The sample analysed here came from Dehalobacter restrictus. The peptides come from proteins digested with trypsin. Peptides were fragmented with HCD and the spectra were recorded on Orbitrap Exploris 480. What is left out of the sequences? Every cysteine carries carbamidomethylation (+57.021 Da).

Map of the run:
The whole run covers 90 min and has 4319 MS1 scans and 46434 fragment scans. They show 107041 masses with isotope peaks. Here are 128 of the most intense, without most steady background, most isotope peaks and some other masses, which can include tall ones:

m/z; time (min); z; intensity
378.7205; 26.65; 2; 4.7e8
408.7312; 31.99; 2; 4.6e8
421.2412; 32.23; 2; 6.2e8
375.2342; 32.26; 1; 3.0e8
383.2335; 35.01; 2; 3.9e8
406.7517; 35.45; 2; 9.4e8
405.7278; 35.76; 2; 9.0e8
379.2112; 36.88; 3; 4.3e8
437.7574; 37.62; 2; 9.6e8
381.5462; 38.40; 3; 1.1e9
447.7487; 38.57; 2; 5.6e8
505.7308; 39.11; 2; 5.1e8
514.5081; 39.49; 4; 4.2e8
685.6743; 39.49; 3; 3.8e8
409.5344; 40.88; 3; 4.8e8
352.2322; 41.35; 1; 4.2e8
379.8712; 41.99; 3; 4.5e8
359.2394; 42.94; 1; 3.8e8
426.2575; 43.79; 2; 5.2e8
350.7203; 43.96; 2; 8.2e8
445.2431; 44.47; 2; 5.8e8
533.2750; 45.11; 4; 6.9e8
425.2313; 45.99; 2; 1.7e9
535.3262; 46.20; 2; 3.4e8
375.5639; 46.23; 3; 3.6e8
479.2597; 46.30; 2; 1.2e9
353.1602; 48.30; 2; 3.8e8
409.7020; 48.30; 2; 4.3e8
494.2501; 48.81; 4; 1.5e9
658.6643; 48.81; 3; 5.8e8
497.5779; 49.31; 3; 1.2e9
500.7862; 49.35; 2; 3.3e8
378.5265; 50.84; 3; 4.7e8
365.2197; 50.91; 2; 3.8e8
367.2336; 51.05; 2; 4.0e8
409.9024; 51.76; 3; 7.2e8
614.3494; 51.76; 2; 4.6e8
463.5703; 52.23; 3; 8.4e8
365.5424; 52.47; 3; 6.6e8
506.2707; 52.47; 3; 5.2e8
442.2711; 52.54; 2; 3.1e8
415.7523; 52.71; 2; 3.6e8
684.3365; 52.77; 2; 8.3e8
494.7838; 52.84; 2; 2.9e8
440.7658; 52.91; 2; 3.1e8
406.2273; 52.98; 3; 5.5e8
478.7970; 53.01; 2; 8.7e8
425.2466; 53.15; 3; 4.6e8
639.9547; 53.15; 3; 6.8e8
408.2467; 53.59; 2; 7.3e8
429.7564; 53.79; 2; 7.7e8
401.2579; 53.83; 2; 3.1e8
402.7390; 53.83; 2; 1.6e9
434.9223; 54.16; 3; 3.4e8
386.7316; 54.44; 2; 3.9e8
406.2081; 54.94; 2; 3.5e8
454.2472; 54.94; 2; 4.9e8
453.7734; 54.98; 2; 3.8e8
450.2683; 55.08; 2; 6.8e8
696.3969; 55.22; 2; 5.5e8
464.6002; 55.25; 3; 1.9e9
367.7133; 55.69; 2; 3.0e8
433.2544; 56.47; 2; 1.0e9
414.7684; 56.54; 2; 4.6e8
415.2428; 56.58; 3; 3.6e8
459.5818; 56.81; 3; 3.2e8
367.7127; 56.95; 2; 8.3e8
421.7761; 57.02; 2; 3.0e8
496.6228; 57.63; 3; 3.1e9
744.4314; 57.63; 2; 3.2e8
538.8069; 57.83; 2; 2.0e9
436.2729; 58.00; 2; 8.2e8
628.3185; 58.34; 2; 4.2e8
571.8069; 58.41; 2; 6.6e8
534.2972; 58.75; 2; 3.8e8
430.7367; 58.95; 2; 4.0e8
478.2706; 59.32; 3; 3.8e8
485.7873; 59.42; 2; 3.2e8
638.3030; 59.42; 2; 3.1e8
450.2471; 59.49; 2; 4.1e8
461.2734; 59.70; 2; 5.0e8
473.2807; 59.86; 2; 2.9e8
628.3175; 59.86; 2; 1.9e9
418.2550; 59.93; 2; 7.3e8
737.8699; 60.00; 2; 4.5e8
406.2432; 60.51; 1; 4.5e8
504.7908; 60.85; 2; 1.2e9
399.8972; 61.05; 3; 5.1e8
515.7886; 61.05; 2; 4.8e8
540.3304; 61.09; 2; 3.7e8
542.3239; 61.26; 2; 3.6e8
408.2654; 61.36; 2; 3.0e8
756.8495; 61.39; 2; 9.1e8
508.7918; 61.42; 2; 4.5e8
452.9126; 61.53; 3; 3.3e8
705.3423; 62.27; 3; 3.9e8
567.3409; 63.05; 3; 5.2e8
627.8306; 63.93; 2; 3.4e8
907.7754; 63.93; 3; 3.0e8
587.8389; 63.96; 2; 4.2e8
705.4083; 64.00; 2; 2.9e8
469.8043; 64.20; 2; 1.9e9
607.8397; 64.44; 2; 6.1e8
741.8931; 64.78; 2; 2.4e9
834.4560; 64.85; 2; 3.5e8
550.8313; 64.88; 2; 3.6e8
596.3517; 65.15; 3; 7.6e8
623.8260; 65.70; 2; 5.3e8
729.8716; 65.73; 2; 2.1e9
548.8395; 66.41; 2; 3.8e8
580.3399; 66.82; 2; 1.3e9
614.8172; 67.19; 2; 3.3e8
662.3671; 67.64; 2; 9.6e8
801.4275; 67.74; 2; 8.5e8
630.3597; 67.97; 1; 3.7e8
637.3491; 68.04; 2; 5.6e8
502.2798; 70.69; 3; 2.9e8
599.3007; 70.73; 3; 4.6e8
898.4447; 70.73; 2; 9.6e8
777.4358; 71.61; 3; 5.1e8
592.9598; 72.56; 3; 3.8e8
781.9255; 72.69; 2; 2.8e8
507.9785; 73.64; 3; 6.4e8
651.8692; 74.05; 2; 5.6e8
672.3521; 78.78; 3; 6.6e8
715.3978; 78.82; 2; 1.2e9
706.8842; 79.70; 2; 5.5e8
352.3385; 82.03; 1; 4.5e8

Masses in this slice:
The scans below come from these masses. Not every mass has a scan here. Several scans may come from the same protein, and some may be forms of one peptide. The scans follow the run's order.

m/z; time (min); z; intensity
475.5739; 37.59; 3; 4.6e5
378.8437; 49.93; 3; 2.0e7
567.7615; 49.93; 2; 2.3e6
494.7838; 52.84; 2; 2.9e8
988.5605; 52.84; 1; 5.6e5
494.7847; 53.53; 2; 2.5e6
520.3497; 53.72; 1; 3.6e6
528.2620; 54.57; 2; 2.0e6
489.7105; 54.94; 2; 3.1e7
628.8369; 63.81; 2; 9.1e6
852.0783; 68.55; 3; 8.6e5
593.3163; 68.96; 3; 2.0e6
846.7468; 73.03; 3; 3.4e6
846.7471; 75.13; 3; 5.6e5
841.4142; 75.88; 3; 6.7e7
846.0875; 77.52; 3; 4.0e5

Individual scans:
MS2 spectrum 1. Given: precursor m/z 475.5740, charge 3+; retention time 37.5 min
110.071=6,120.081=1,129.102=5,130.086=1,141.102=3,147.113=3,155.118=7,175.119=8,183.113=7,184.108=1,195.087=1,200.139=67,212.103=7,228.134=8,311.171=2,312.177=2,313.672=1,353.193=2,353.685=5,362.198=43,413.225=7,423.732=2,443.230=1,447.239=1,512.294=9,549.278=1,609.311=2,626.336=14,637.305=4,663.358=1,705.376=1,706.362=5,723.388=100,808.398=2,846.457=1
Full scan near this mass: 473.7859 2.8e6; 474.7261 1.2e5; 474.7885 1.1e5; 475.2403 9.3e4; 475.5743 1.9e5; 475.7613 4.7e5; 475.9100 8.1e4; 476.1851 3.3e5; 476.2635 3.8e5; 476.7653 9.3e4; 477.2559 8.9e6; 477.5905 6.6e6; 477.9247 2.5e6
Matches: not identified

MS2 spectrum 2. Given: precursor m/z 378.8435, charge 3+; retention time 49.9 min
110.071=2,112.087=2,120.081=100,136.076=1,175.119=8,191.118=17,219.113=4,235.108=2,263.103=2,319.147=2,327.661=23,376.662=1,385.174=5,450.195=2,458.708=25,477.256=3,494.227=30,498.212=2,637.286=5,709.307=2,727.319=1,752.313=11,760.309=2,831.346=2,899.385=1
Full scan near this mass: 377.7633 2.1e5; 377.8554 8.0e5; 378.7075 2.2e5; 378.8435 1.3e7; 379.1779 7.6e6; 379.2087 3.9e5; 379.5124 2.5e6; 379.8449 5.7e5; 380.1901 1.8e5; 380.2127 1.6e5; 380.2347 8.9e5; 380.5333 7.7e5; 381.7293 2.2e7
Matches:
#1 FAFDCYRR (99%)
From: Pyruvate, phosphate dikinase (GQ588_03370, A0A857DGC1)
Peak assignments: immonium R-NH3 = 112.087, immonium F = 120.081, immonium Y = 136.076, y1 = 175.119, a2 = 191.118, b2 = 219.113, int. FD-CO = 235.108, int. FD = 263.103, y4-NH3(2+) = 319.147, y4(2+) = 327.661, y5-NH3(2+) = 376.662, y5(2+) = 385.174, y6-NH3(2+) = 450.195, y6(2+) = 458.708, y3-NH3 = 477.256, y7(2+) = 494.227, y4-NH3 = 637.286, y5-NH3 = 752.313, y6-NH3 = 899.385

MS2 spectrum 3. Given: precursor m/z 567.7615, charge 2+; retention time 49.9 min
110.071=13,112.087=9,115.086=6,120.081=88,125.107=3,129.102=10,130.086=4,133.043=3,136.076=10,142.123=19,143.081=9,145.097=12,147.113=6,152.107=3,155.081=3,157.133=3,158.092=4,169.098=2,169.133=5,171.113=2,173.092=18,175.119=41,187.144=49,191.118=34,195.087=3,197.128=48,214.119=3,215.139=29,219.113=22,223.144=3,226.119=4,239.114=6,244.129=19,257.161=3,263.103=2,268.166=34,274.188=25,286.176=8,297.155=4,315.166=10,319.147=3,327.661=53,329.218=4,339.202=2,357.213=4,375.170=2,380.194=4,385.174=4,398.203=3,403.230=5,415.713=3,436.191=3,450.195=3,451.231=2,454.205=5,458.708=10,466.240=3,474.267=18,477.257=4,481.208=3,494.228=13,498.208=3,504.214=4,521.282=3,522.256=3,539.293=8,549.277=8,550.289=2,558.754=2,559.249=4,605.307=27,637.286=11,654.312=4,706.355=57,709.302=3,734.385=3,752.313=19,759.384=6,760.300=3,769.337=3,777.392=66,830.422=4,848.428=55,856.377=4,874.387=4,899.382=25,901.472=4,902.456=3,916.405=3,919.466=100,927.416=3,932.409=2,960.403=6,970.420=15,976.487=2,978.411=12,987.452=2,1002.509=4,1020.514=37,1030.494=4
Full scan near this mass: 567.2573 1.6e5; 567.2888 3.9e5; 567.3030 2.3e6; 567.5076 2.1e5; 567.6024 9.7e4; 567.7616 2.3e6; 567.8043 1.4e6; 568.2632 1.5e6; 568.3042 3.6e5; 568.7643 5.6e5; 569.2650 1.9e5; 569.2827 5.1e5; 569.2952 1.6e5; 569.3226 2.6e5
The same neutral mass as scan 2, at another charge and at about the same time. Shared peaks include that scan's b2, y1, y4(2+), y5(2+), y6(2+) and y7(2+).
Matches:
#1 FAFDCYRR (99%)
From: Pyruvate, phosphate dikinase (GQ588_03370, A0A857DGC1)
Peak assignments: immonium R-NH3 = 112.087, immonium F = 120.081, immonium C(cam) = 133.043, immonium Y = 136.076, y1-NH3 = 158.092, y1 = 175.119, a2 = 191.118, b2 = 219.113, y4-NH3(2+) = 319.147, y4(2+) = 327.661, y5(2+) = 385.174, y6-NH3(2+) = 450.195, y6(2+) = 458.708, y3-NH3 = 477.257, b4 = 481.208, y7(2+) = 494.228, parent-H2O(2+) = 558.754, parent-NH3(2+) = 559.249, y4-NH3 = 637.286, y4 = 654.312, y5-NH3 = 752.313, y5 = 769.337, y6-NH3 = 899.382, y6 = 916.405, a7 = 932.409, b7 = 960.403, y7-NH3 = 970.420, y7 = 987.452
Likely co-fragmented peptide: ITAAATMAEVR [z=2] - b2 = 215.139, y2 = 274.188, b3 = 286.176, b4 = 357.213, y3 = 403.230, y4 = 474.267, y5 = 605.307, y6 = 706.355, y7 = 777.392, y8 = 848.428, y9 = 919.466, y10 = 1020.514

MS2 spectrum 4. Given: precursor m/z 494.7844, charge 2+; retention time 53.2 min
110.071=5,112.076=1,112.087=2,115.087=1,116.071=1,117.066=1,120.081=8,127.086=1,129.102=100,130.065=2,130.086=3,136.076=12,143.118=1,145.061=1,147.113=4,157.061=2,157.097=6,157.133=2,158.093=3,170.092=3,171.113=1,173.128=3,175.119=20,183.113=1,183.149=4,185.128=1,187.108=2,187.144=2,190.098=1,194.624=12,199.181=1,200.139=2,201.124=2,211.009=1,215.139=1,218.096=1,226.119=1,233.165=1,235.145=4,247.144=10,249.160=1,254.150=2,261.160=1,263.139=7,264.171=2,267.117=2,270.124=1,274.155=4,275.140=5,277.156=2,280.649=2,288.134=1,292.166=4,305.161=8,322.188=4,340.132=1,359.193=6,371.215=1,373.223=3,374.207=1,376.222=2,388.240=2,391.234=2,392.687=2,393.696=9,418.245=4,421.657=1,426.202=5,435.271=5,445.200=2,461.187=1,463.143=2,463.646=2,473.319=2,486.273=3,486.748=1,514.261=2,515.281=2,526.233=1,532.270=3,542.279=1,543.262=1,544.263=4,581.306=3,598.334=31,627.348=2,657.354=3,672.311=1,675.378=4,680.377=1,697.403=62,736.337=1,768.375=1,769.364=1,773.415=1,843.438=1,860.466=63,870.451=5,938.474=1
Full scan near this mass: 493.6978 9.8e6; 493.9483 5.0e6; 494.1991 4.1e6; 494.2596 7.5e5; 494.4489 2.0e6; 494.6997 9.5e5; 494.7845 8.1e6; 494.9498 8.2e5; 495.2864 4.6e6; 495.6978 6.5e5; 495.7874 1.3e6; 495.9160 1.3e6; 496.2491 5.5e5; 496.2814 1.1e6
Matches:
#1 KYVYLFR (99%)
From: Pyruvate, phosphate dikinase (GQ588_03370, A0A857DGC1)
Peak assignments: immonium R-NH3 = 112.087, immonium F = 120.081, immonium Y = 136.076, y1-NH3 = 158.093, y1 = 175.119, int. LF-CO = 233.165, int. YV-CO = 235.145, int. YL-CO = 249.160, int. LF = 261.160, int. YV = 263.139, a2 = 264.171, b2-H2O = 274.155, b2-NH3 = 275.140, int. YL = 277.156, b2 = 292.166, y2-NH3 = 305.161, y2 = 322.188, b3-H2O = 373.223, b3-NH3 = 374.207, int. VYL = 376.222, b3 = 391.234, y3-NH3 = 418.245, int. YVY = 426.202, y3 = 435.271, parent-NH3(2+) = 486.273, y4-NH3 = 581.306, y4 = 598.334, y5-NH3 = 680.377, y5 = 697.403, y6-NH3 = 843.438, y6 = 860.466

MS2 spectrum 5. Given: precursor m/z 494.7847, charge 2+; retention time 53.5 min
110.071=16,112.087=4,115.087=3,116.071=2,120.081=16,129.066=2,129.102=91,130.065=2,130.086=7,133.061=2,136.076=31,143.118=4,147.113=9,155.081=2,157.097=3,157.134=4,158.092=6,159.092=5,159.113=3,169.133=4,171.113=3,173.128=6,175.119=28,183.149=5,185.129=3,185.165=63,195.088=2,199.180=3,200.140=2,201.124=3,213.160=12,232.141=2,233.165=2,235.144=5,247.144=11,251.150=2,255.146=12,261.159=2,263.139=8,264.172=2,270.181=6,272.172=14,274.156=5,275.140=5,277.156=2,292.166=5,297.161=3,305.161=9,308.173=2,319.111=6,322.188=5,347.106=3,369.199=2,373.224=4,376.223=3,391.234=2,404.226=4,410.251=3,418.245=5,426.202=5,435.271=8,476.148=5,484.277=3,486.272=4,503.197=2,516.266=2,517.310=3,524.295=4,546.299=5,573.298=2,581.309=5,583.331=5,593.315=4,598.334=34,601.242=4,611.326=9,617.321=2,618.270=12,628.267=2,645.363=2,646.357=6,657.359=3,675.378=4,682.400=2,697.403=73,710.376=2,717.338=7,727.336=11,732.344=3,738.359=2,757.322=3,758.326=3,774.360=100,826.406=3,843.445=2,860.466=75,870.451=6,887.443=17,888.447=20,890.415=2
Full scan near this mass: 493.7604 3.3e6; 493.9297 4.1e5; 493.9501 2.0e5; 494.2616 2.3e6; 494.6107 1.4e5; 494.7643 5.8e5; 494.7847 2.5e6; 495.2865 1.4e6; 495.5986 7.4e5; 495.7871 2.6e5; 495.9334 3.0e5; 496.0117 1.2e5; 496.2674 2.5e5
Same precursor as scan 4 and at about the same time. Shared peaks include that scan's b2, b3, y1, y2, y3, y4, y5 and y6.
Matches:
#1 KYVYLFR (99%)
From: Pyruvate, phosphate dikinase (GQ588_03370, A0A857DGC1)
Peak assignments: immonium R-NH3 = 112.087, immonium F = 120.081, immonium Y = 136.076, y1-NH3 = 158.092, y1 = 175.119, a2 = 264.172, b2-H2O = 274.156, b2-NH3 = 275.140, b2 = 292.166, y2-NH3 = 305.161, y2 = 322.188, b3-H2O = 373.224, int. VYL = 376.223, b3 = 391.234, y3-NH3 = 418.245, int. YVY = 426.202, y3 = 435.271, parent-NH3(2+) = 486.272, y4-NH3 = 581.309, y4 = 598.334, y5 = 697.403, y6-NH3 = 843.445, y6 = 860.466

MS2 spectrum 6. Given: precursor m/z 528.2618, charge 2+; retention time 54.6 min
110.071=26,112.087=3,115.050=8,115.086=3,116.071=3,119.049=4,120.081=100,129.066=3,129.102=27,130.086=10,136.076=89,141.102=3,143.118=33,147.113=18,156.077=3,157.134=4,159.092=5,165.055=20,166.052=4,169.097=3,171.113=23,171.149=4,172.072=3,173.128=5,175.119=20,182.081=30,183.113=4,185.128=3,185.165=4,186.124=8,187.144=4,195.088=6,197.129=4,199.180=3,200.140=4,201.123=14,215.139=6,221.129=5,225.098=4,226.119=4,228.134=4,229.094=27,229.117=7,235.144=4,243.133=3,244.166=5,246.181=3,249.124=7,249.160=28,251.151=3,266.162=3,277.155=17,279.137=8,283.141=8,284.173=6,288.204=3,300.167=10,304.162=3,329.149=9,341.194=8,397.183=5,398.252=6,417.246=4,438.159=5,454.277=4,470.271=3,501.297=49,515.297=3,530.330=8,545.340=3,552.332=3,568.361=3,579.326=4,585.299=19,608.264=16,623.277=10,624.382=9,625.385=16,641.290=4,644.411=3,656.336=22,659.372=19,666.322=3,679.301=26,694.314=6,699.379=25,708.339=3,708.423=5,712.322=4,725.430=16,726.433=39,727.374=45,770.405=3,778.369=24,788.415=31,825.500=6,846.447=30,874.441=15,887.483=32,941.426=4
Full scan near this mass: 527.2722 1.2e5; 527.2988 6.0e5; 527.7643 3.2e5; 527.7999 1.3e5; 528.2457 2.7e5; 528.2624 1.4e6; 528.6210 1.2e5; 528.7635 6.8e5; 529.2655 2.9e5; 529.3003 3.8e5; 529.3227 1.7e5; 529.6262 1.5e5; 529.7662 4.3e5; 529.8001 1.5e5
Matches: no reliable match

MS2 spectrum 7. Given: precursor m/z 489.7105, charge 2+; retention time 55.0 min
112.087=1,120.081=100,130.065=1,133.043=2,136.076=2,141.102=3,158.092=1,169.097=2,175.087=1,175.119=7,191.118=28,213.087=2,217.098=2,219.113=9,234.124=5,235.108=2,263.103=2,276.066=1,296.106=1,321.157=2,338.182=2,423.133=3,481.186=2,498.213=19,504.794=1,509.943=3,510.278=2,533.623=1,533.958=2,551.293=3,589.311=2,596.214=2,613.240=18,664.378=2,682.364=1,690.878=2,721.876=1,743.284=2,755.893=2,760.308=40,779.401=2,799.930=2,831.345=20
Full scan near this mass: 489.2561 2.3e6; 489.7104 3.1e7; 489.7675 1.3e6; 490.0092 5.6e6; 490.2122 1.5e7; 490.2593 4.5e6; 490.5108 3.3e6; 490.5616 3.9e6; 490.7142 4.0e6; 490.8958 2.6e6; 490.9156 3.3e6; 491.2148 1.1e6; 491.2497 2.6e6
Relative to scan 3, the neutral mass is about 156.10 Da lighter. Recurring here: that scan's b2 and y1. Shifted by that mass: that scan's y4 to 498.213 (y3 here), y5 to 613.240 (y4 here), y6 to 760.308 (y5 here), y7 to 831.345 (y6 here).
Matches:
#1 FAFDCYR (99%)
From: Pyruvate, phosphate dikinase (GQ588_03370, A0A857DGC1)
Peak assignments: immonium R-NH3 = 112.087, immonium F = 120.081, immonium C(cam) = 133.043, immonium Y = 136.076, y1-NH3 = 158.092, y1 = 175.119, a2 = 191.118, b2 = 219.113, int. FD-CO = 235.108, int. FD = 263.103, int. DC = 276.066, y2-NH3 = 321.157, y2 = 338.182, int. FDC = 423.133, y3-NH3 = 481.186, y3 = 498.213, y4-NH3 = 596.214, y4 = 613.240, y5-NH3 = 743.284, y5 = 760.308, y6 = 831.345

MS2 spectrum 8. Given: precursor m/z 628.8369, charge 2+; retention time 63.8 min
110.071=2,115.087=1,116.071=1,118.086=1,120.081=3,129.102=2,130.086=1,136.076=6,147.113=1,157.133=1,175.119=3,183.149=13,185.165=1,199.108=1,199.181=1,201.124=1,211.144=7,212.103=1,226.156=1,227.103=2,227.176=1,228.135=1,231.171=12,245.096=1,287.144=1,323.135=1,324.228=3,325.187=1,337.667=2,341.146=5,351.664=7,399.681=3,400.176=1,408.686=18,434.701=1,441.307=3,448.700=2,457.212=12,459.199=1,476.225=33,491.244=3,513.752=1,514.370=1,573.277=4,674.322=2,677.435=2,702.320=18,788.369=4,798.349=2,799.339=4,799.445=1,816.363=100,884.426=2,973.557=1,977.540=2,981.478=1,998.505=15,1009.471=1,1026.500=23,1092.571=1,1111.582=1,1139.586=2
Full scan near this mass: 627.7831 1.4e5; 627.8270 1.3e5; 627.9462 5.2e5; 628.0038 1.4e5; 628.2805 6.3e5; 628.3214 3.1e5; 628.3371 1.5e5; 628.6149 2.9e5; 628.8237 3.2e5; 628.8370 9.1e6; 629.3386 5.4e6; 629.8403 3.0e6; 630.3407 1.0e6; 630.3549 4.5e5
Matches:
#1 RFGDPENPLLV (99%)
From: Pyruvate, phosphate dikinase (GQ588_03370, A0A857DGC1)
Peak assignments: y1 = 118.086, immonium F = 120.081, int. PL-CO = 183.149, int. PE-CO = 199.108, int. LL-CO = 199.181, int. PL = 211.144, int. NP = 212.103, int. PE = 227.103, int. LL = 227.176, y2 = 231.171, b5(2+) = 287.144, int. PEN-H2O = 323.135, int. PLL = 324.228, int. NPL = 325.187, int. PEN = 341.146, b6(2+) = 351.664, b7-H2O(2+) = 399.681, b7-NH3(2+) = 400.176, b7(2+) = 408.686, y4 = 441.307, b8-NH3(2+) = 448.700, b8(2+) = 457.212, b4-NH3 = 459.199, b4 = 476.225, b9(2+) = 513.752, b5 = 573.277, a6 = 674.322, b6 = 702.320, a7 = 788.369, b7-H2O = 798.349, b7-NH3 = 799.339, b7 = 816.363, a9 = 998.505, b9-NH3 = 1009.471, b9 = 1026.500, b10 = 1139.586

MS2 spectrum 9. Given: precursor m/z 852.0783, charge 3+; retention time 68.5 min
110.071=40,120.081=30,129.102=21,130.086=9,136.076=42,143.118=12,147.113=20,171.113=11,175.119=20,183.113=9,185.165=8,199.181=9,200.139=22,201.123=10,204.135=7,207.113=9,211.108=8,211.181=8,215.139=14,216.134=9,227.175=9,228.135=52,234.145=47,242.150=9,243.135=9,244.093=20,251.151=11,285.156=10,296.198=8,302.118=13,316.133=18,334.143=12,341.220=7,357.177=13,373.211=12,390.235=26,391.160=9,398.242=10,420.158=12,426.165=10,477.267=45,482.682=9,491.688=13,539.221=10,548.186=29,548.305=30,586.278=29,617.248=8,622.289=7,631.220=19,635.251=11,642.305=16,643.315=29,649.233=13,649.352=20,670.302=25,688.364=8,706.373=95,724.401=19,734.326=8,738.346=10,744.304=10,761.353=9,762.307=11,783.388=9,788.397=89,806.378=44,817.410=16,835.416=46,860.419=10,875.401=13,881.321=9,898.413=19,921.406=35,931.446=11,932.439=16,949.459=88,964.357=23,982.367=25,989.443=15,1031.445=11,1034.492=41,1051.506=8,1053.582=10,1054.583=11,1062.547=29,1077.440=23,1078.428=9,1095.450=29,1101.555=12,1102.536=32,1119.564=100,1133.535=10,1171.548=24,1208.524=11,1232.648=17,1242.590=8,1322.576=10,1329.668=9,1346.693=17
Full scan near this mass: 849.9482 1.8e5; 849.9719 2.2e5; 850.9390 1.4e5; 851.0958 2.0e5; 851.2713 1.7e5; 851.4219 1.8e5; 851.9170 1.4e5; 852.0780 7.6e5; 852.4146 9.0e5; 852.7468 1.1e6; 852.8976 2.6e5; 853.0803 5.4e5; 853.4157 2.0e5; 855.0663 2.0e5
Matches:
#1 VSM(+15.99)PGM(+15.99)MDTILNLGLNEGTASGVSK (95%)
From: Pyruvate, phosphate dikinase (GQ588_03370, A0A857DGC1)
Peak assignments: y1-H2O = 129.102, y1-NH3 = 130.086, int. LG-CO = 143.118, y1 = 147.113, int. LG = 171.113, int. IL-CO = 199.181, int. LN-CO = 200.139, int. TI = 215.139, y2-H2O = 216.134, int. IL = 227.175, int. LN = 228.135, y2 = 234.145, int. NE = 244.093, int. NLG = 285.156, int. M(+15.99)PG = 302.118, b3-H2O = 316.133, b3 = 334.143, int. ILN = 341.220, int. LNE = 357.177, y4-NH3 = 373.211, y4 = 390.235, int. LNLG = 398.242, y5 = 477.267, int. PGM(+15.99)MD = 548.186, y6 = 548.305, b6-H2O = 617.248, b6 = 635.251, int. PGM(+15.99)MDT = 649.233, y7 = 649.352, y8-H2O = 688.364, y8 = 706.373, y9-H2O = 817.410, y9 = 835.416, b8 = 881.321, y10-H2O = 931.446, y10-NH3 = 932.439, y10 = 949.459, b9-H2O = 964.357, b9 = 982.367, y11 = 1062.547, b10-H2O = 1077.440, b10 = 1095.450, y12-H2O = 1101.555, y12-NH3 = 1102.536, y12 = 1119.564, y13 = 1232.648, b12 = 1322.576, y14-NH3 = 1329.668, y14 = 1346.693

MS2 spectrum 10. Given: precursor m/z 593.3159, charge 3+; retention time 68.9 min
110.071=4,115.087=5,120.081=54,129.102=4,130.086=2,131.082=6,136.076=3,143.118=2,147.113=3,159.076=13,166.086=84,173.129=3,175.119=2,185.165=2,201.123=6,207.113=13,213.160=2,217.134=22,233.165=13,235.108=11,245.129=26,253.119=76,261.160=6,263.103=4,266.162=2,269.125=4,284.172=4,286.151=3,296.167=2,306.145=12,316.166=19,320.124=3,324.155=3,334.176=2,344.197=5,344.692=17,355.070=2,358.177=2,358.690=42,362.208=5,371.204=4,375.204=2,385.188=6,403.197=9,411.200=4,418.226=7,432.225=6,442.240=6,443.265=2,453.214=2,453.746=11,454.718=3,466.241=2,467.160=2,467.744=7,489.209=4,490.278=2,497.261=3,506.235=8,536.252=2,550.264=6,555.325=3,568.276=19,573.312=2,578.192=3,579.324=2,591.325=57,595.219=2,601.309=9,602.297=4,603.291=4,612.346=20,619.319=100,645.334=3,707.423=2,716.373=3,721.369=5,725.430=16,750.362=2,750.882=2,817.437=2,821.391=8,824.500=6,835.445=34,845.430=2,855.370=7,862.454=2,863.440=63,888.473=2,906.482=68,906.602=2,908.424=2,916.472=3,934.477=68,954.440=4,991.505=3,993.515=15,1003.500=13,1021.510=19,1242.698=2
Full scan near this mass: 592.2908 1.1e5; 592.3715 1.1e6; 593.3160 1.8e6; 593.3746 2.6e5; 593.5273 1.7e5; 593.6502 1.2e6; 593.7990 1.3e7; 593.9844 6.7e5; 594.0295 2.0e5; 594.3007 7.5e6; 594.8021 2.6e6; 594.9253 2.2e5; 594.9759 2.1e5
Matches:
#1 FIQM(+15.99)FGDVVLGIASHK (90%)
From: Pyruvate, phosphate dikinase (GQ588_03370, A0A857DGC1)
Peak assignments: immonium H = 110.071, immonium F = 120.081, y1-H2O = 129.102, y1-NH3 = 130.086, y1 = 147.113, a2 = 233.165, b2 = 261.160, y2-H2O = 266.162, y2 = 284.172, y3 = 371.204, y4 = 442.240, b4 = 536.252, y5 = 555.325, y6 = 612.346, b5-CH4SO = 619.319, y7-H2O = 707.423, y7 = 725.430, y14-NH3(2+) = 750.882, y8 = 824.500, b7 = 855.370, b8 = 954.440

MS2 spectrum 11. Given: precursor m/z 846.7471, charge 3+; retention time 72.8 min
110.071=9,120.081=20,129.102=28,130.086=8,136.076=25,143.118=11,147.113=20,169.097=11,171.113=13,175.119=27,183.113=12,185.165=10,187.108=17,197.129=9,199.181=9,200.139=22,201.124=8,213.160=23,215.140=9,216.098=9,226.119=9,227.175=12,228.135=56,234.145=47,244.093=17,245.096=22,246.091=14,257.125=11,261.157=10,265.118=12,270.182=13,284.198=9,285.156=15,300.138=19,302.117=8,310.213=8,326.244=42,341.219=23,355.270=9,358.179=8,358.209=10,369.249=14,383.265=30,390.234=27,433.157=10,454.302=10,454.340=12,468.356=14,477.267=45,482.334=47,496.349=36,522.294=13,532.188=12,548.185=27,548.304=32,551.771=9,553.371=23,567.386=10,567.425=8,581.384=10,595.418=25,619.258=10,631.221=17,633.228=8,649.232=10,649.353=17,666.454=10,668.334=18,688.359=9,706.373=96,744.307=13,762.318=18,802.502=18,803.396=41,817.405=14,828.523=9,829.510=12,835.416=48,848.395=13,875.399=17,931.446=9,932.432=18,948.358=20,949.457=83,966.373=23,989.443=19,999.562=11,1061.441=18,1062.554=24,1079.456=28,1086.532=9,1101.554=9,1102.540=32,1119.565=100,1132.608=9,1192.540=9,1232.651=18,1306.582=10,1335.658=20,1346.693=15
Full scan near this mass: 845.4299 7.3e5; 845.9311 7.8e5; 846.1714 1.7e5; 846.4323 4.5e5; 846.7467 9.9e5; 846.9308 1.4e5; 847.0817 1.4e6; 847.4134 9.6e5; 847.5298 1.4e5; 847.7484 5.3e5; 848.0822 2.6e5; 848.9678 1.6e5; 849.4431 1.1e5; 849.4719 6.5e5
Relative to scan 9, this peptide measures about 15.99 Da lighter. The peaks in common include that scan's y6, y7, y8, y9, y10, y12, y13 and y14. Shifted by that mass: that scan's b6 to 619.258, b9 to 966.373, b10 to 1079.456, b12 to 1306.582.
Matches:
#1 VSMPGM(+15.99)MDTILNLGLNEGTASGVSK (90%)
#2 VSMPGMM(+15.99)DTILNLGLNEGTASGVSK (5%)
From: Pyruvate, phosphate dikinase (GQ588_03370, A0A857DGC1)
Peak assignments under the best match: y1-H2O = 129.102, y1-NH3 = 130.086, int. LG-CO = 143.118, y1 = 147.113, b2-H2O = 169.097, int. LG = 171.113, b2 = 187.108, int. TI-H2O = 197.129, int. IL-CO = 199.181, int. LN-CO = 200.139, int. TI = 215.140, int. ASG = 216.098, int. IL = 227.175, int. LN = 228.135, y2 = 234.145, int. NE = 244.093, int. LGL = 284.198, int. NLG = 285.156, b3-H2O = 300.138, int. PGM(+15.99) = 302.117, int. ILN = 341.219, y4 = 390.234, int. MPGM(+15.99) = 433.157, int. ILNL = 454.302, y5 = 477.267, int. PGM(+15.99)MD = 548.185, y6 = 548.304, y12-NH3(2+) = 551.771, b6 = 619.258, int. PGM(+15.99)MDT = 649.232, y7 = 649.353, y8-H2O = 688.359, y8 = 706.373, y9-H2O = 817.405, y9 = 835.416, y10-H2O = 931.446, y10-NH3 = 932.432, b9-H2O = 948.358, y10 = 949.457, b9 = 966.373, b10-H2O = 1061.441, b10 = 1079.456, y12-H2O = 1101.554, y12-NH3 = 1102.540, y12 = 1119.565, b11 = 1192.540, y13 = 1232.651, b12 = 1306.582, y14 = 1346.693

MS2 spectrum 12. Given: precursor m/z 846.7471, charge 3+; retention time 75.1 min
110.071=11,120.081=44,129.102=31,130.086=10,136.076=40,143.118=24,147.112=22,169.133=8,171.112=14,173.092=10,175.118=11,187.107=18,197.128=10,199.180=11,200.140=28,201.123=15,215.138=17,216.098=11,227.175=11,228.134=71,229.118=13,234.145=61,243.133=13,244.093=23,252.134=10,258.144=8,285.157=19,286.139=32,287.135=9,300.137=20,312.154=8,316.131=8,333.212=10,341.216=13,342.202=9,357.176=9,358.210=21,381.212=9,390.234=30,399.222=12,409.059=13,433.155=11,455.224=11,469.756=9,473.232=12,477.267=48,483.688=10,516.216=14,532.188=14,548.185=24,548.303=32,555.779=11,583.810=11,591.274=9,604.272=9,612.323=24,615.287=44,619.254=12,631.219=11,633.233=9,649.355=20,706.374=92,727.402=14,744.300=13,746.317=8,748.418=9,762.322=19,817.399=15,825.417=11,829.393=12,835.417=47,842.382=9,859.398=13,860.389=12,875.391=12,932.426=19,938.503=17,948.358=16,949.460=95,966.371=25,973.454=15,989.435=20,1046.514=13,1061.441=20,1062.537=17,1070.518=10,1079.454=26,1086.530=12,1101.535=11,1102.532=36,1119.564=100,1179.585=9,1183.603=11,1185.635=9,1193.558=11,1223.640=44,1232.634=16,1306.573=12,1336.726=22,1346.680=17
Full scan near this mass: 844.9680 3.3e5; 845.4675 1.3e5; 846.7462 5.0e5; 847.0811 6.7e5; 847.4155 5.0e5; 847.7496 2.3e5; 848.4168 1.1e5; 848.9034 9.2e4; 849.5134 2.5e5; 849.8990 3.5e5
The same precursor as scan 11, but 2 min later. The peaks in common include scan 11's y6, y7, y8, y9, y10, y12, y13 and y14.
Matches:
#1 VSMPGM(+15.99)MDTILNLGLNEGTASGVSK (70%)
#2 VSM(+15.99)PGMMDTILNLGLNEGTASGVSK (20%)
#3 VSMPGMM(+15.99)DTILNLGLNEGTASGVSK (5%)
From: Pyruvate, phosphate dikinase (GQ588_03370, A0A857DGC1)
Peak assignments under the best match: y1-H2O = 129.102, y1-NH3 = 130.086, int. LG-CO = 143.118, y1 = 147.112, int. LG = 171.112, int. TA = 173.092, b2 = 187.107, int. TI-H2O = 197.128, int. IL-CO = 199.180, int. LN-CO = 200.140, int. TI = 215.138, int. ASG = 216.098, int. IL = 227.175, int. LN = 228.134, y2 = 234.145, int. NE = 244.093, int. NLG = 285.157, b3-H2O = 300.137, int. SMP = 316.131, y3 = 333.212, int. ILN = 341.216, int. LNE = 357.176, y4 = 390.234, int. MPGM(+15.99) = 433.155, y5 = 477.267, int. PGM(+15.99)MD = 548.185, y6 = 548.303, b6 = 619.254, y7 = 649.355, y8 = 706.374, y9-H2O = 817.399, parent-CH4SO(3+) = 825.417, y9 = 835.417, y10-NH3 = 932.426, b9-H2O = 948.358, y10 = 949.460, b9 = 966.371, b10-H2O = 1061.441, y11 = 1062.537, b10 = 1079.454, y12-H2O = 1101.535, y12-NH3 = 1102.532, y12 = 1119.564, y13 = 1232.634, b12 = 1306.573, y14 = 1346.680

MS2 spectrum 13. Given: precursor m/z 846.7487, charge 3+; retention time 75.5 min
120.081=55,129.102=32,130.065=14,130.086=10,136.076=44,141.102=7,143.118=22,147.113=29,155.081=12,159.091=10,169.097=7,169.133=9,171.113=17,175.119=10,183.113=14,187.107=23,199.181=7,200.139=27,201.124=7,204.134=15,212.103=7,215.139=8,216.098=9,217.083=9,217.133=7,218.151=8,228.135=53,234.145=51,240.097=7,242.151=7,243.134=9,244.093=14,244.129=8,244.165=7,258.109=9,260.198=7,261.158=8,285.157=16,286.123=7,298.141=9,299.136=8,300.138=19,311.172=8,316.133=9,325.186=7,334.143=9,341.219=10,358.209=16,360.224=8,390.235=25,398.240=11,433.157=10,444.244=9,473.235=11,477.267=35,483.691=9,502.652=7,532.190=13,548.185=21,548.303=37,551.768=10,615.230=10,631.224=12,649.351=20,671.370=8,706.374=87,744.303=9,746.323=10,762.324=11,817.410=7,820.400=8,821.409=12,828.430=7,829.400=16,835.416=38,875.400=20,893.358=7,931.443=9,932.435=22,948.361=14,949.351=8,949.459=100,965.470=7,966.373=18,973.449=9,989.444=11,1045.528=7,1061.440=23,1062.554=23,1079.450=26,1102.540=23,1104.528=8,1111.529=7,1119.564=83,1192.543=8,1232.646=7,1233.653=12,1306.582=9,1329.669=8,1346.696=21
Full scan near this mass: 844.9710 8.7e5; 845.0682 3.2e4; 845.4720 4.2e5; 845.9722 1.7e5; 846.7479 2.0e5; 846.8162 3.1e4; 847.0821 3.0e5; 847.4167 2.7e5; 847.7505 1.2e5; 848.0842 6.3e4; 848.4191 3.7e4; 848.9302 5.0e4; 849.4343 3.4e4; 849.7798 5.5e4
Same precursor as scan 11, but 3 min later. A modification may sit on another residue here, which would move the fragments between the two sites. Shared peaks include that scan's y6, y7, y8, y9, y10, y12, y13 and y14.
Matches:
#1 VSM(+15.99)PGMMDTILNLGLNEGTASGVSK (50%)
#2 VSMPGMM(+15.99)DTILNLGLNEGTASGVSK (25%)
#3 VSMPGM(+15.99)MDTILNLGLNEGTASGVSK (20%)
From: Pyruvate, phosphate dikinase (GQ588_03370, A0A857DGC1)
Peak assignments under the best match: y1-H2O = 129.102, y1-NH3 = 130.086, int. LG-CO = 143.118, y1 = 147.113, int. PG = 155.081, b2-H2O = 169.097, int. LG = 171.113, b2 = 187.107, int. LN-CO = 200.139, int. TI = 215.139, int. ASG = 216.098, int. DT = 217.083, int. LN = 228.135, y2 = 234.145, int. NE = 244.093, int. SGV = 244.129, int. NLG = 285.157, int. PGM = 286.123, b3-H2O = 316.133, b3 = 334.143, int. ILN = 341.219, y4 = 390.235, int. LNLG = 398.240, int. M(+15.99)PGM = 433.157, y5 = 477.267, int. PGMMD = 532.190, y6 = 548.303, y12-NH3(2+) = 551.768, y7 = 649.351, y8 = 706.374, y9-H2O = 817.410, y9 = 835.416, y10-H2O = 931.443, y10-NH3 = 932.435, b9-H2O = 948.361, y10 = 949.459, b9 = 966.373, b10-H2O = 1061.440, b10 = 1079.450, y12-NH3 = 1102.540, y12 = 1119.564, b11 = 1192.543, y13 = 1232.646, b12 = 1306.582, y14-NH3 = 1329.669, y14 = 1346.696

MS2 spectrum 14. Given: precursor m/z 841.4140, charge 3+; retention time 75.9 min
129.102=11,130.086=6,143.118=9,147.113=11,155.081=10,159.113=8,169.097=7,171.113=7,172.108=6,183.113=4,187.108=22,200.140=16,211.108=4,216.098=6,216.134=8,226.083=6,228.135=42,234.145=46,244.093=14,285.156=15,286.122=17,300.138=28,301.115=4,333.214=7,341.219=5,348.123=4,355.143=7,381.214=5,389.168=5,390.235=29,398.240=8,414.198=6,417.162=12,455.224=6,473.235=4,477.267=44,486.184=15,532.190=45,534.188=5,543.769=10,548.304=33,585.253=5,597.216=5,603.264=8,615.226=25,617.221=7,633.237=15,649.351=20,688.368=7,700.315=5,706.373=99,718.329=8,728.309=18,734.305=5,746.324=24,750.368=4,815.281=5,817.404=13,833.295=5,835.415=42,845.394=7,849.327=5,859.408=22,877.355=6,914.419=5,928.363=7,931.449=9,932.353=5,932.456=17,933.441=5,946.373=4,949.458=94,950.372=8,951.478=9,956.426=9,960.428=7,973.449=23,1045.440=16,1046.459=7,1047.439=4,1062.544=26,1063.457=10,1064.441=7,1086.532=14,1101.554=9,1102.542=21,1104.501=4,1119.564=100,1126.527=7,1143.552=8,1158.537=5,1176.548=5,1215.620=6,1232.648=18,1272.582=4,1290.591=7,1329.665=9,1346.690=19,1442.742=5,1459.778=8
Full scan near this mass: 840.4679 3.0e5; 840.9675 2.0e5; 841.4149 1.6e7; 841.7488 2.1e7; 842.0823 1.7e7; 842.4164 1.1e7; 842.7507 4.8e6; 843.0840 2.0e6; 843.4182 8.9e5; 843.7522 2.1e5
Compared with scan 11, this peptide measures about 16.00 Da lighter. Recurring here: scan 11's y6, y7, y8, y9, y10, y12, y13 and y14. Moved by the same mass: scan 11's b6 to 603.264, b9 to 950.372, b10 to 1063.457, b11 to 1176.548, b12 to 1290.591.
Matches:
#1 VSMPGMMDTILNLGLNEGTASGVSK (99%)
From: Pyruvate, phosphate dikinase (GQ588_03370, A0A857DGC1)
Peak assignments: y1-H2O = 129.102, y1-NH3 = 130.086, int. LG-CO = 143.118, y1 = 147.113, int. PG = 155.081, a2 = 159.113, b2-H2O = 169.097, int. LG = 171.113, b2 = 187.108, int. LN-CO = 200.140, int. ASG = 216.098, y2-H2O = 216.134, int. NE-H2O = 226.083, int. LN = 228.135, y2 = 234.145, int. NE = 244.093, int. NLG = 285.156, int. MPG = 286.122, b3-H2O = 300.138, int. NEG = 301.115, y3 = 333.214, int. ILN = 341.219, int. MDT = 348.123, y4 = 390.235, int. LNLG = 398.240, int. GLNE = 414.198, int. MPGM = 417.162, y5 = 477.267, int. PGMMD = 532.190, y6 = 548.304, b6-H2O = 585.253, b6 = 603.264, int. PGMMDT = 633.237, y7 = 649.351, y8-H2O = 688.368, y8 = 706.373, b7 = 734.305, y9-H2O = 817.404, y9 = 835.415, b8 = 849.327, y10-H2O = 931.449, y10 = 949.458, b9 = 950.372, y19-H2O(2+) = 951.478, y11 = 1062.544, b10 = 1063.457, y12-H2O = 1101.554, y12-NH3 = 1102.542, y12 = 1119.564, b11-H2O = 1158.537, b11 = 1176.548, y13-NH3 = 1215.620, y13 = 1232.648, b12-H2O = 1272.582, b12 = 1290.591, y14-NH3 = 1329.665, y14 = 1346.690, y15-NH3 = 1442.742, y15 = 1459.778

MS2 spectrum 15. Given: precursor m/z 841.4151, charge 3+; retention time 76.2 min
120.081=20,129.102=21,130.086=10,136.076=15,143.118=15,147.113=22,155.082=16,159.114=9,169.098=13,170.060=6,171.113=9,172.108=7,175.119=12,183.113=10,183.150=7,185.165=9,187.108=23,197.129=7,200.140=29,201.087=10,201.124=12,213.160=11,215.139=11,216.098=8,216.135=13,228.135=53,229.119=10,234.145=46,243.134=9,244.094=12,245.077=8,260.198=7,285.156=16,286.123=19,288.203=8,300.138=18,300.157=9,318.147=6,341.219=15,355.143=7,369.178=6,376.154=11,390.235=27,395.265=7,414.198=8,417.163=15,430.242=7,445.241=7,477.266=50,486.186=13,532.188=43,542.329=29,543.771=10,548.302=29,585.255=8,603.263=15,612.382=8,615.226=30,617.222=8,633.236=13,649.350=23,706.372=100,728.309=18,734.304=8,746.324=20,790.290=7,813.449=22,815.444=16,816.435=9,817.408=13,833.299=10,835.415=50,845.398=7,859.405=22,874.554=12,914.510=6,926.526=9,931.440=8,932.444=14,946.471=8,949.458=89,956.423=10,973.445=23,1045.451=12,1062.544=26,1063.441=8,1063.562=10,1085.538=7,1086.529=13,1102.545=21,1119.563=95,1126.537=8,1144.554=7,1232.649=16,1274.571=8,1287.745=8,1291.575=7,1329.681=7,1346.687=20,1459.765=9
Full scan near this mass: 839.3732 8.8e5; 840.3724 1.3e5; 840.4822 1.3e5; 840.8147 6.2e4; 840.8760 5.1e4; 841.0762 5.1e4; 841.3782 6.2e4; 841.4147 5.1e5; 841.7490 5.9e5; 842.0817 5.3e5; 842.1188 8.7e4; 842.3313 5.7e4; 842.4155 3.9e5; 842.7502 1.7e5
Same precursor as scan 14 and at about the same time. Shared peaks include that scan's y8, y9, y10, y11, y12, y13, y14 and y15.
Matches:
#1 VSMPGMMDTILNLGLNEGTASGVSK (99%)
From: Pyruvate, phosphate dikinase (GQ588_03370, A0A857DGC1)
Peak assignments: y1-H2O = 129.102, y1-NH3 = 130.086, int. LG-CO = 143.118, y1 = 147.113, int. PG = 155.082, a2 = 159.114, b2-H2O = 169.098, int. LG = 171.113, b2 = 187.108, int. TI-H2O = 197.129, int. LN-CO = 200.140, int. TI = 215.139, int. ASG = 216.098, y2-H2O = 216.135, int. LN = 228.135, y2 = 234.145, int. NE = 244.094, int. NLG = 285.156, int. MPG = 286.123, b3-H2O = 300.138, b3 = 318.147, int. ILN = 341.219, y4 = 390.235, int. GLNE = 414.198, int. MPGM = 417.163, y5 = 477.266, int. PGMMD = 532.188, y6 = 548.302, b6-H2O = 585.255, b6 = 603.263, int. PGMMDT = 633.236, y7 = 649.350, y8 = 706.372, b7 = 734.304, y9-H2O = 817.408, y9 = 835.415, y10-H2O = 931.440, y10 = 949.458, b10-H2O = 1045.451, y11 = 1062.544, y12-NH3 = 1102.545, y12 = 1119.563, y13 = 1232.649, y14 = 1346.687, y15 = 1459.765

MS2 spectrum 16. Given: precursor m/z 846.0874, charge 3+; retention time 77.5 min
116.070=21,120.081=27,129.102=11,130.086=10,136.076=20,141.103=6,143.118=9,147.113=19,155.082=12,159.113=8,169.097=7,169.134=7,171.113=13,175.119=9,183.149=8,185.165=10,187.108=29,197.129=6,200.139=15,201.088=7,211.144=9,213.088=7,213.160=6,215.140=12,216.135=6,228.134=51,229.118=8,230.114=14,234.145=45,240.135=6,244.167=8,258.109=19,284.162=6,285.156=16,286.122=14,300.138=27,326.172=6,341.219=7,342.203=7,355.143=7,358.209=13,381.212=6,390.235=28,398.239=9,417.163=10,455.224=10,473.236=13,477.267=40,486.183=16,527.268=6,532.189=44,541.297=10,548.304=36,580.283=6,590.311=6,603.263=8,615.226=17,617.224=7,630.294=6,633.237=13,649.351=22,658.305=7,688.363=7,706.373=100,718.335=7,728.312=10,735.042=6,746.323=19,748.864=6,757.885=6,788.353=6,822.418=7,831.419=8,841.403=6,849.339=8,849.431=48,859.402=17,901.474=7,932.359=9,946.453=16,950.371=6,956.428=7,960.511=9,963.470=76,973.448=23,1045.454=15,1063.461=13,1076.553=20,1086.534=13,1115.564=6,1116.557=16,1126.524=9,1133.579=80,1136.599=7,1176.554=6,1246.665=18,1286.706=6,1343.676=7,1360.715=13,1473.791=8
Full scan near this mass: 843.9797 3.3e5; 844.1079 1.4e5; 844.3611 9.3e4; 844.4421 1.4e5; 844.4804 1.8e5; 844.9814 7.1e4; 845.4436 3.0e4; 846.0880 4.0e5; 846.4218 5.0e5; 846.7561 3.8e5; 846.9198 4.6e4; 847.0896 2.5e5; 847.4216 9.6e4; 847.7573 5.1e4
Against scan 15, the neutral mass is about 14.02 Da heavier. Shared peaks include that scan's b6, y1, y2, y4, y5, y6, y7 and y8. Moved by the same mass: scan 15's y9 to 849.431, y10 to 963.470, y11 to 1076.553, y12 to 1133.579, y13 to 1246.665.
Matches:
#1 VSMPGMMDTILNLGLNE(+14.02)GTASGVSK (90%)
From: Pyruvate, phosphate dikinase (GQ588_03370, A0A857DGC1)
Peak assignments: y1-H2O = 129.102, y1-NH3 = 130.086, int. LG-CO = 143.118, y1 = 147.113, int. PG = 155.082, a2 = 159.113, b2-H2O = 169.097, int. LG = 171.113, b2 = 187.108, int. TI-H2O = 197.129, int. LN-CO = 200.139, int. E(+14.02)G = 201.088, int. TI = 215.140, y2-H2O = 216.135, int. LN = 228.134, int. GTA = 230.114, y2 = 234.145, int. NE(+14.02) = 258.109, int. NLG = 285.156, int. MPG = 286.122, b3-H2O = 300.138, int. ILN = 341.219, y4 = 390.235, int. LNLG = 398.239, int. MPGM = 417.163, y10-H2O(2+) = 473.236, y5 = 477.267, int. PGMMD = 532.189, y6 = 548.304, b6 = 603.263, int. PGMMDT = 633.237, y7 = 649.351, y8-H2O = 688.363, y8 = 706.373, y9-H2O = 831.419, b8 = 849.339, y9 = 849.431, b9-H2O = 932.359, y10-NH3 = 946.453, b9 = 950.371, y10 = 963.470, b10-H2O = 1045.454, b10 = 1063.461, y11 = 1076.553, y12-H2O = 1115.564, y12-NH3 = 1116.557, y12 = 1133.579, b11 = 1176.554, y13 = 1246.665, y14-NH3 = 1343.676, y14 = 1360.715, y15 = 1473.791

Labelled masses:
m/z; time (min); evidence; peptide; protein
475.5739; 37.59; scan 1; unlabelled; -
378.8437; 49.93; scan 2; FAFDCYRR; Pyruvate, phosphate dikinase (A0A857DGC1)
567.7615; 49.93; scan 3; FAFDCYRR; Pyruvate, phosphate dikinase (A0A857DGC1)
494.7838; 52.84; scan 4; KYVYLFR; Pyruvate, phosphate dikinase (A0A857DGC1)
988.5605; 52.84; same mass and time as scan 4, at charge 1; KYVYLFR; Pyruvate, phosphate dikinase (A0A857DGC1)
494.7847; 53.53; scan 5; KYVYLFR; Pyruvate, phosphate dikinase (A0A857DGC1)
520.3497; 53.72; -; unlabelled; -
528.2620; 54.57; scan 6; unlabelled; -
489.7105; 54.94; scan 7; FAFDCYR; Pyruvate, phosphate dikinase (A0A857DGC1)
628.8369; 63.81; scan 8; RFGDPENPLLV; Pyruvate, phosphate dikinase (A0A857DGC1)
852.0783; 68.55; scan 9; VSM(+15.99)PGM(+15.99)MDTILNLGLNEGTASGVSK; Pyruvate, phosphate dikinase (A0A857DGC1)
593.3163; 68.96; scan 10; FIQM(+15.99)FGDVVLGIASHK; Pyruvate, phosphate dikinase (A0A857DGC1)
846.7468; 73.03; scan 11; VSMPGM(+15.99)MDTILNLGLNEGTASGVSK (site uncertain); Pyruvate, phosphate dikinase (A0A857DGC1)
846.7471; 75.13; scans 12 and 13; VSMPGM(+15.99)MDTILNLGLNEGTASGVSK (site uncertain); Pyruvate, phosphate dikinase (A0A857DGC1)
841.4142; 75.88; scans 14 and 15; VSMPGMMDTILNLGLNEGTASGVSK; Pyruvate, phosphate dikinase (A0A857DGC1)
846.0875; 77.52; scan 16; VSMPGMMDTILNLGLNE(+14.02)GTASGVSK; Pyruvate, phosphate dikinase (A0A857DGC1)

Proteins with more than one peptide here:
- Scans 2, 3, 4, 5, 7, 8, 9, 10, 11, 12, 13, 14, 15 and 16: 6 peptides of Pyruvate, phosphate dikinase (GQ588_03370, A0A857DGC1). These scans cover residues 5-11, 81-91, 99-123 and 130-153 of its 887 residues.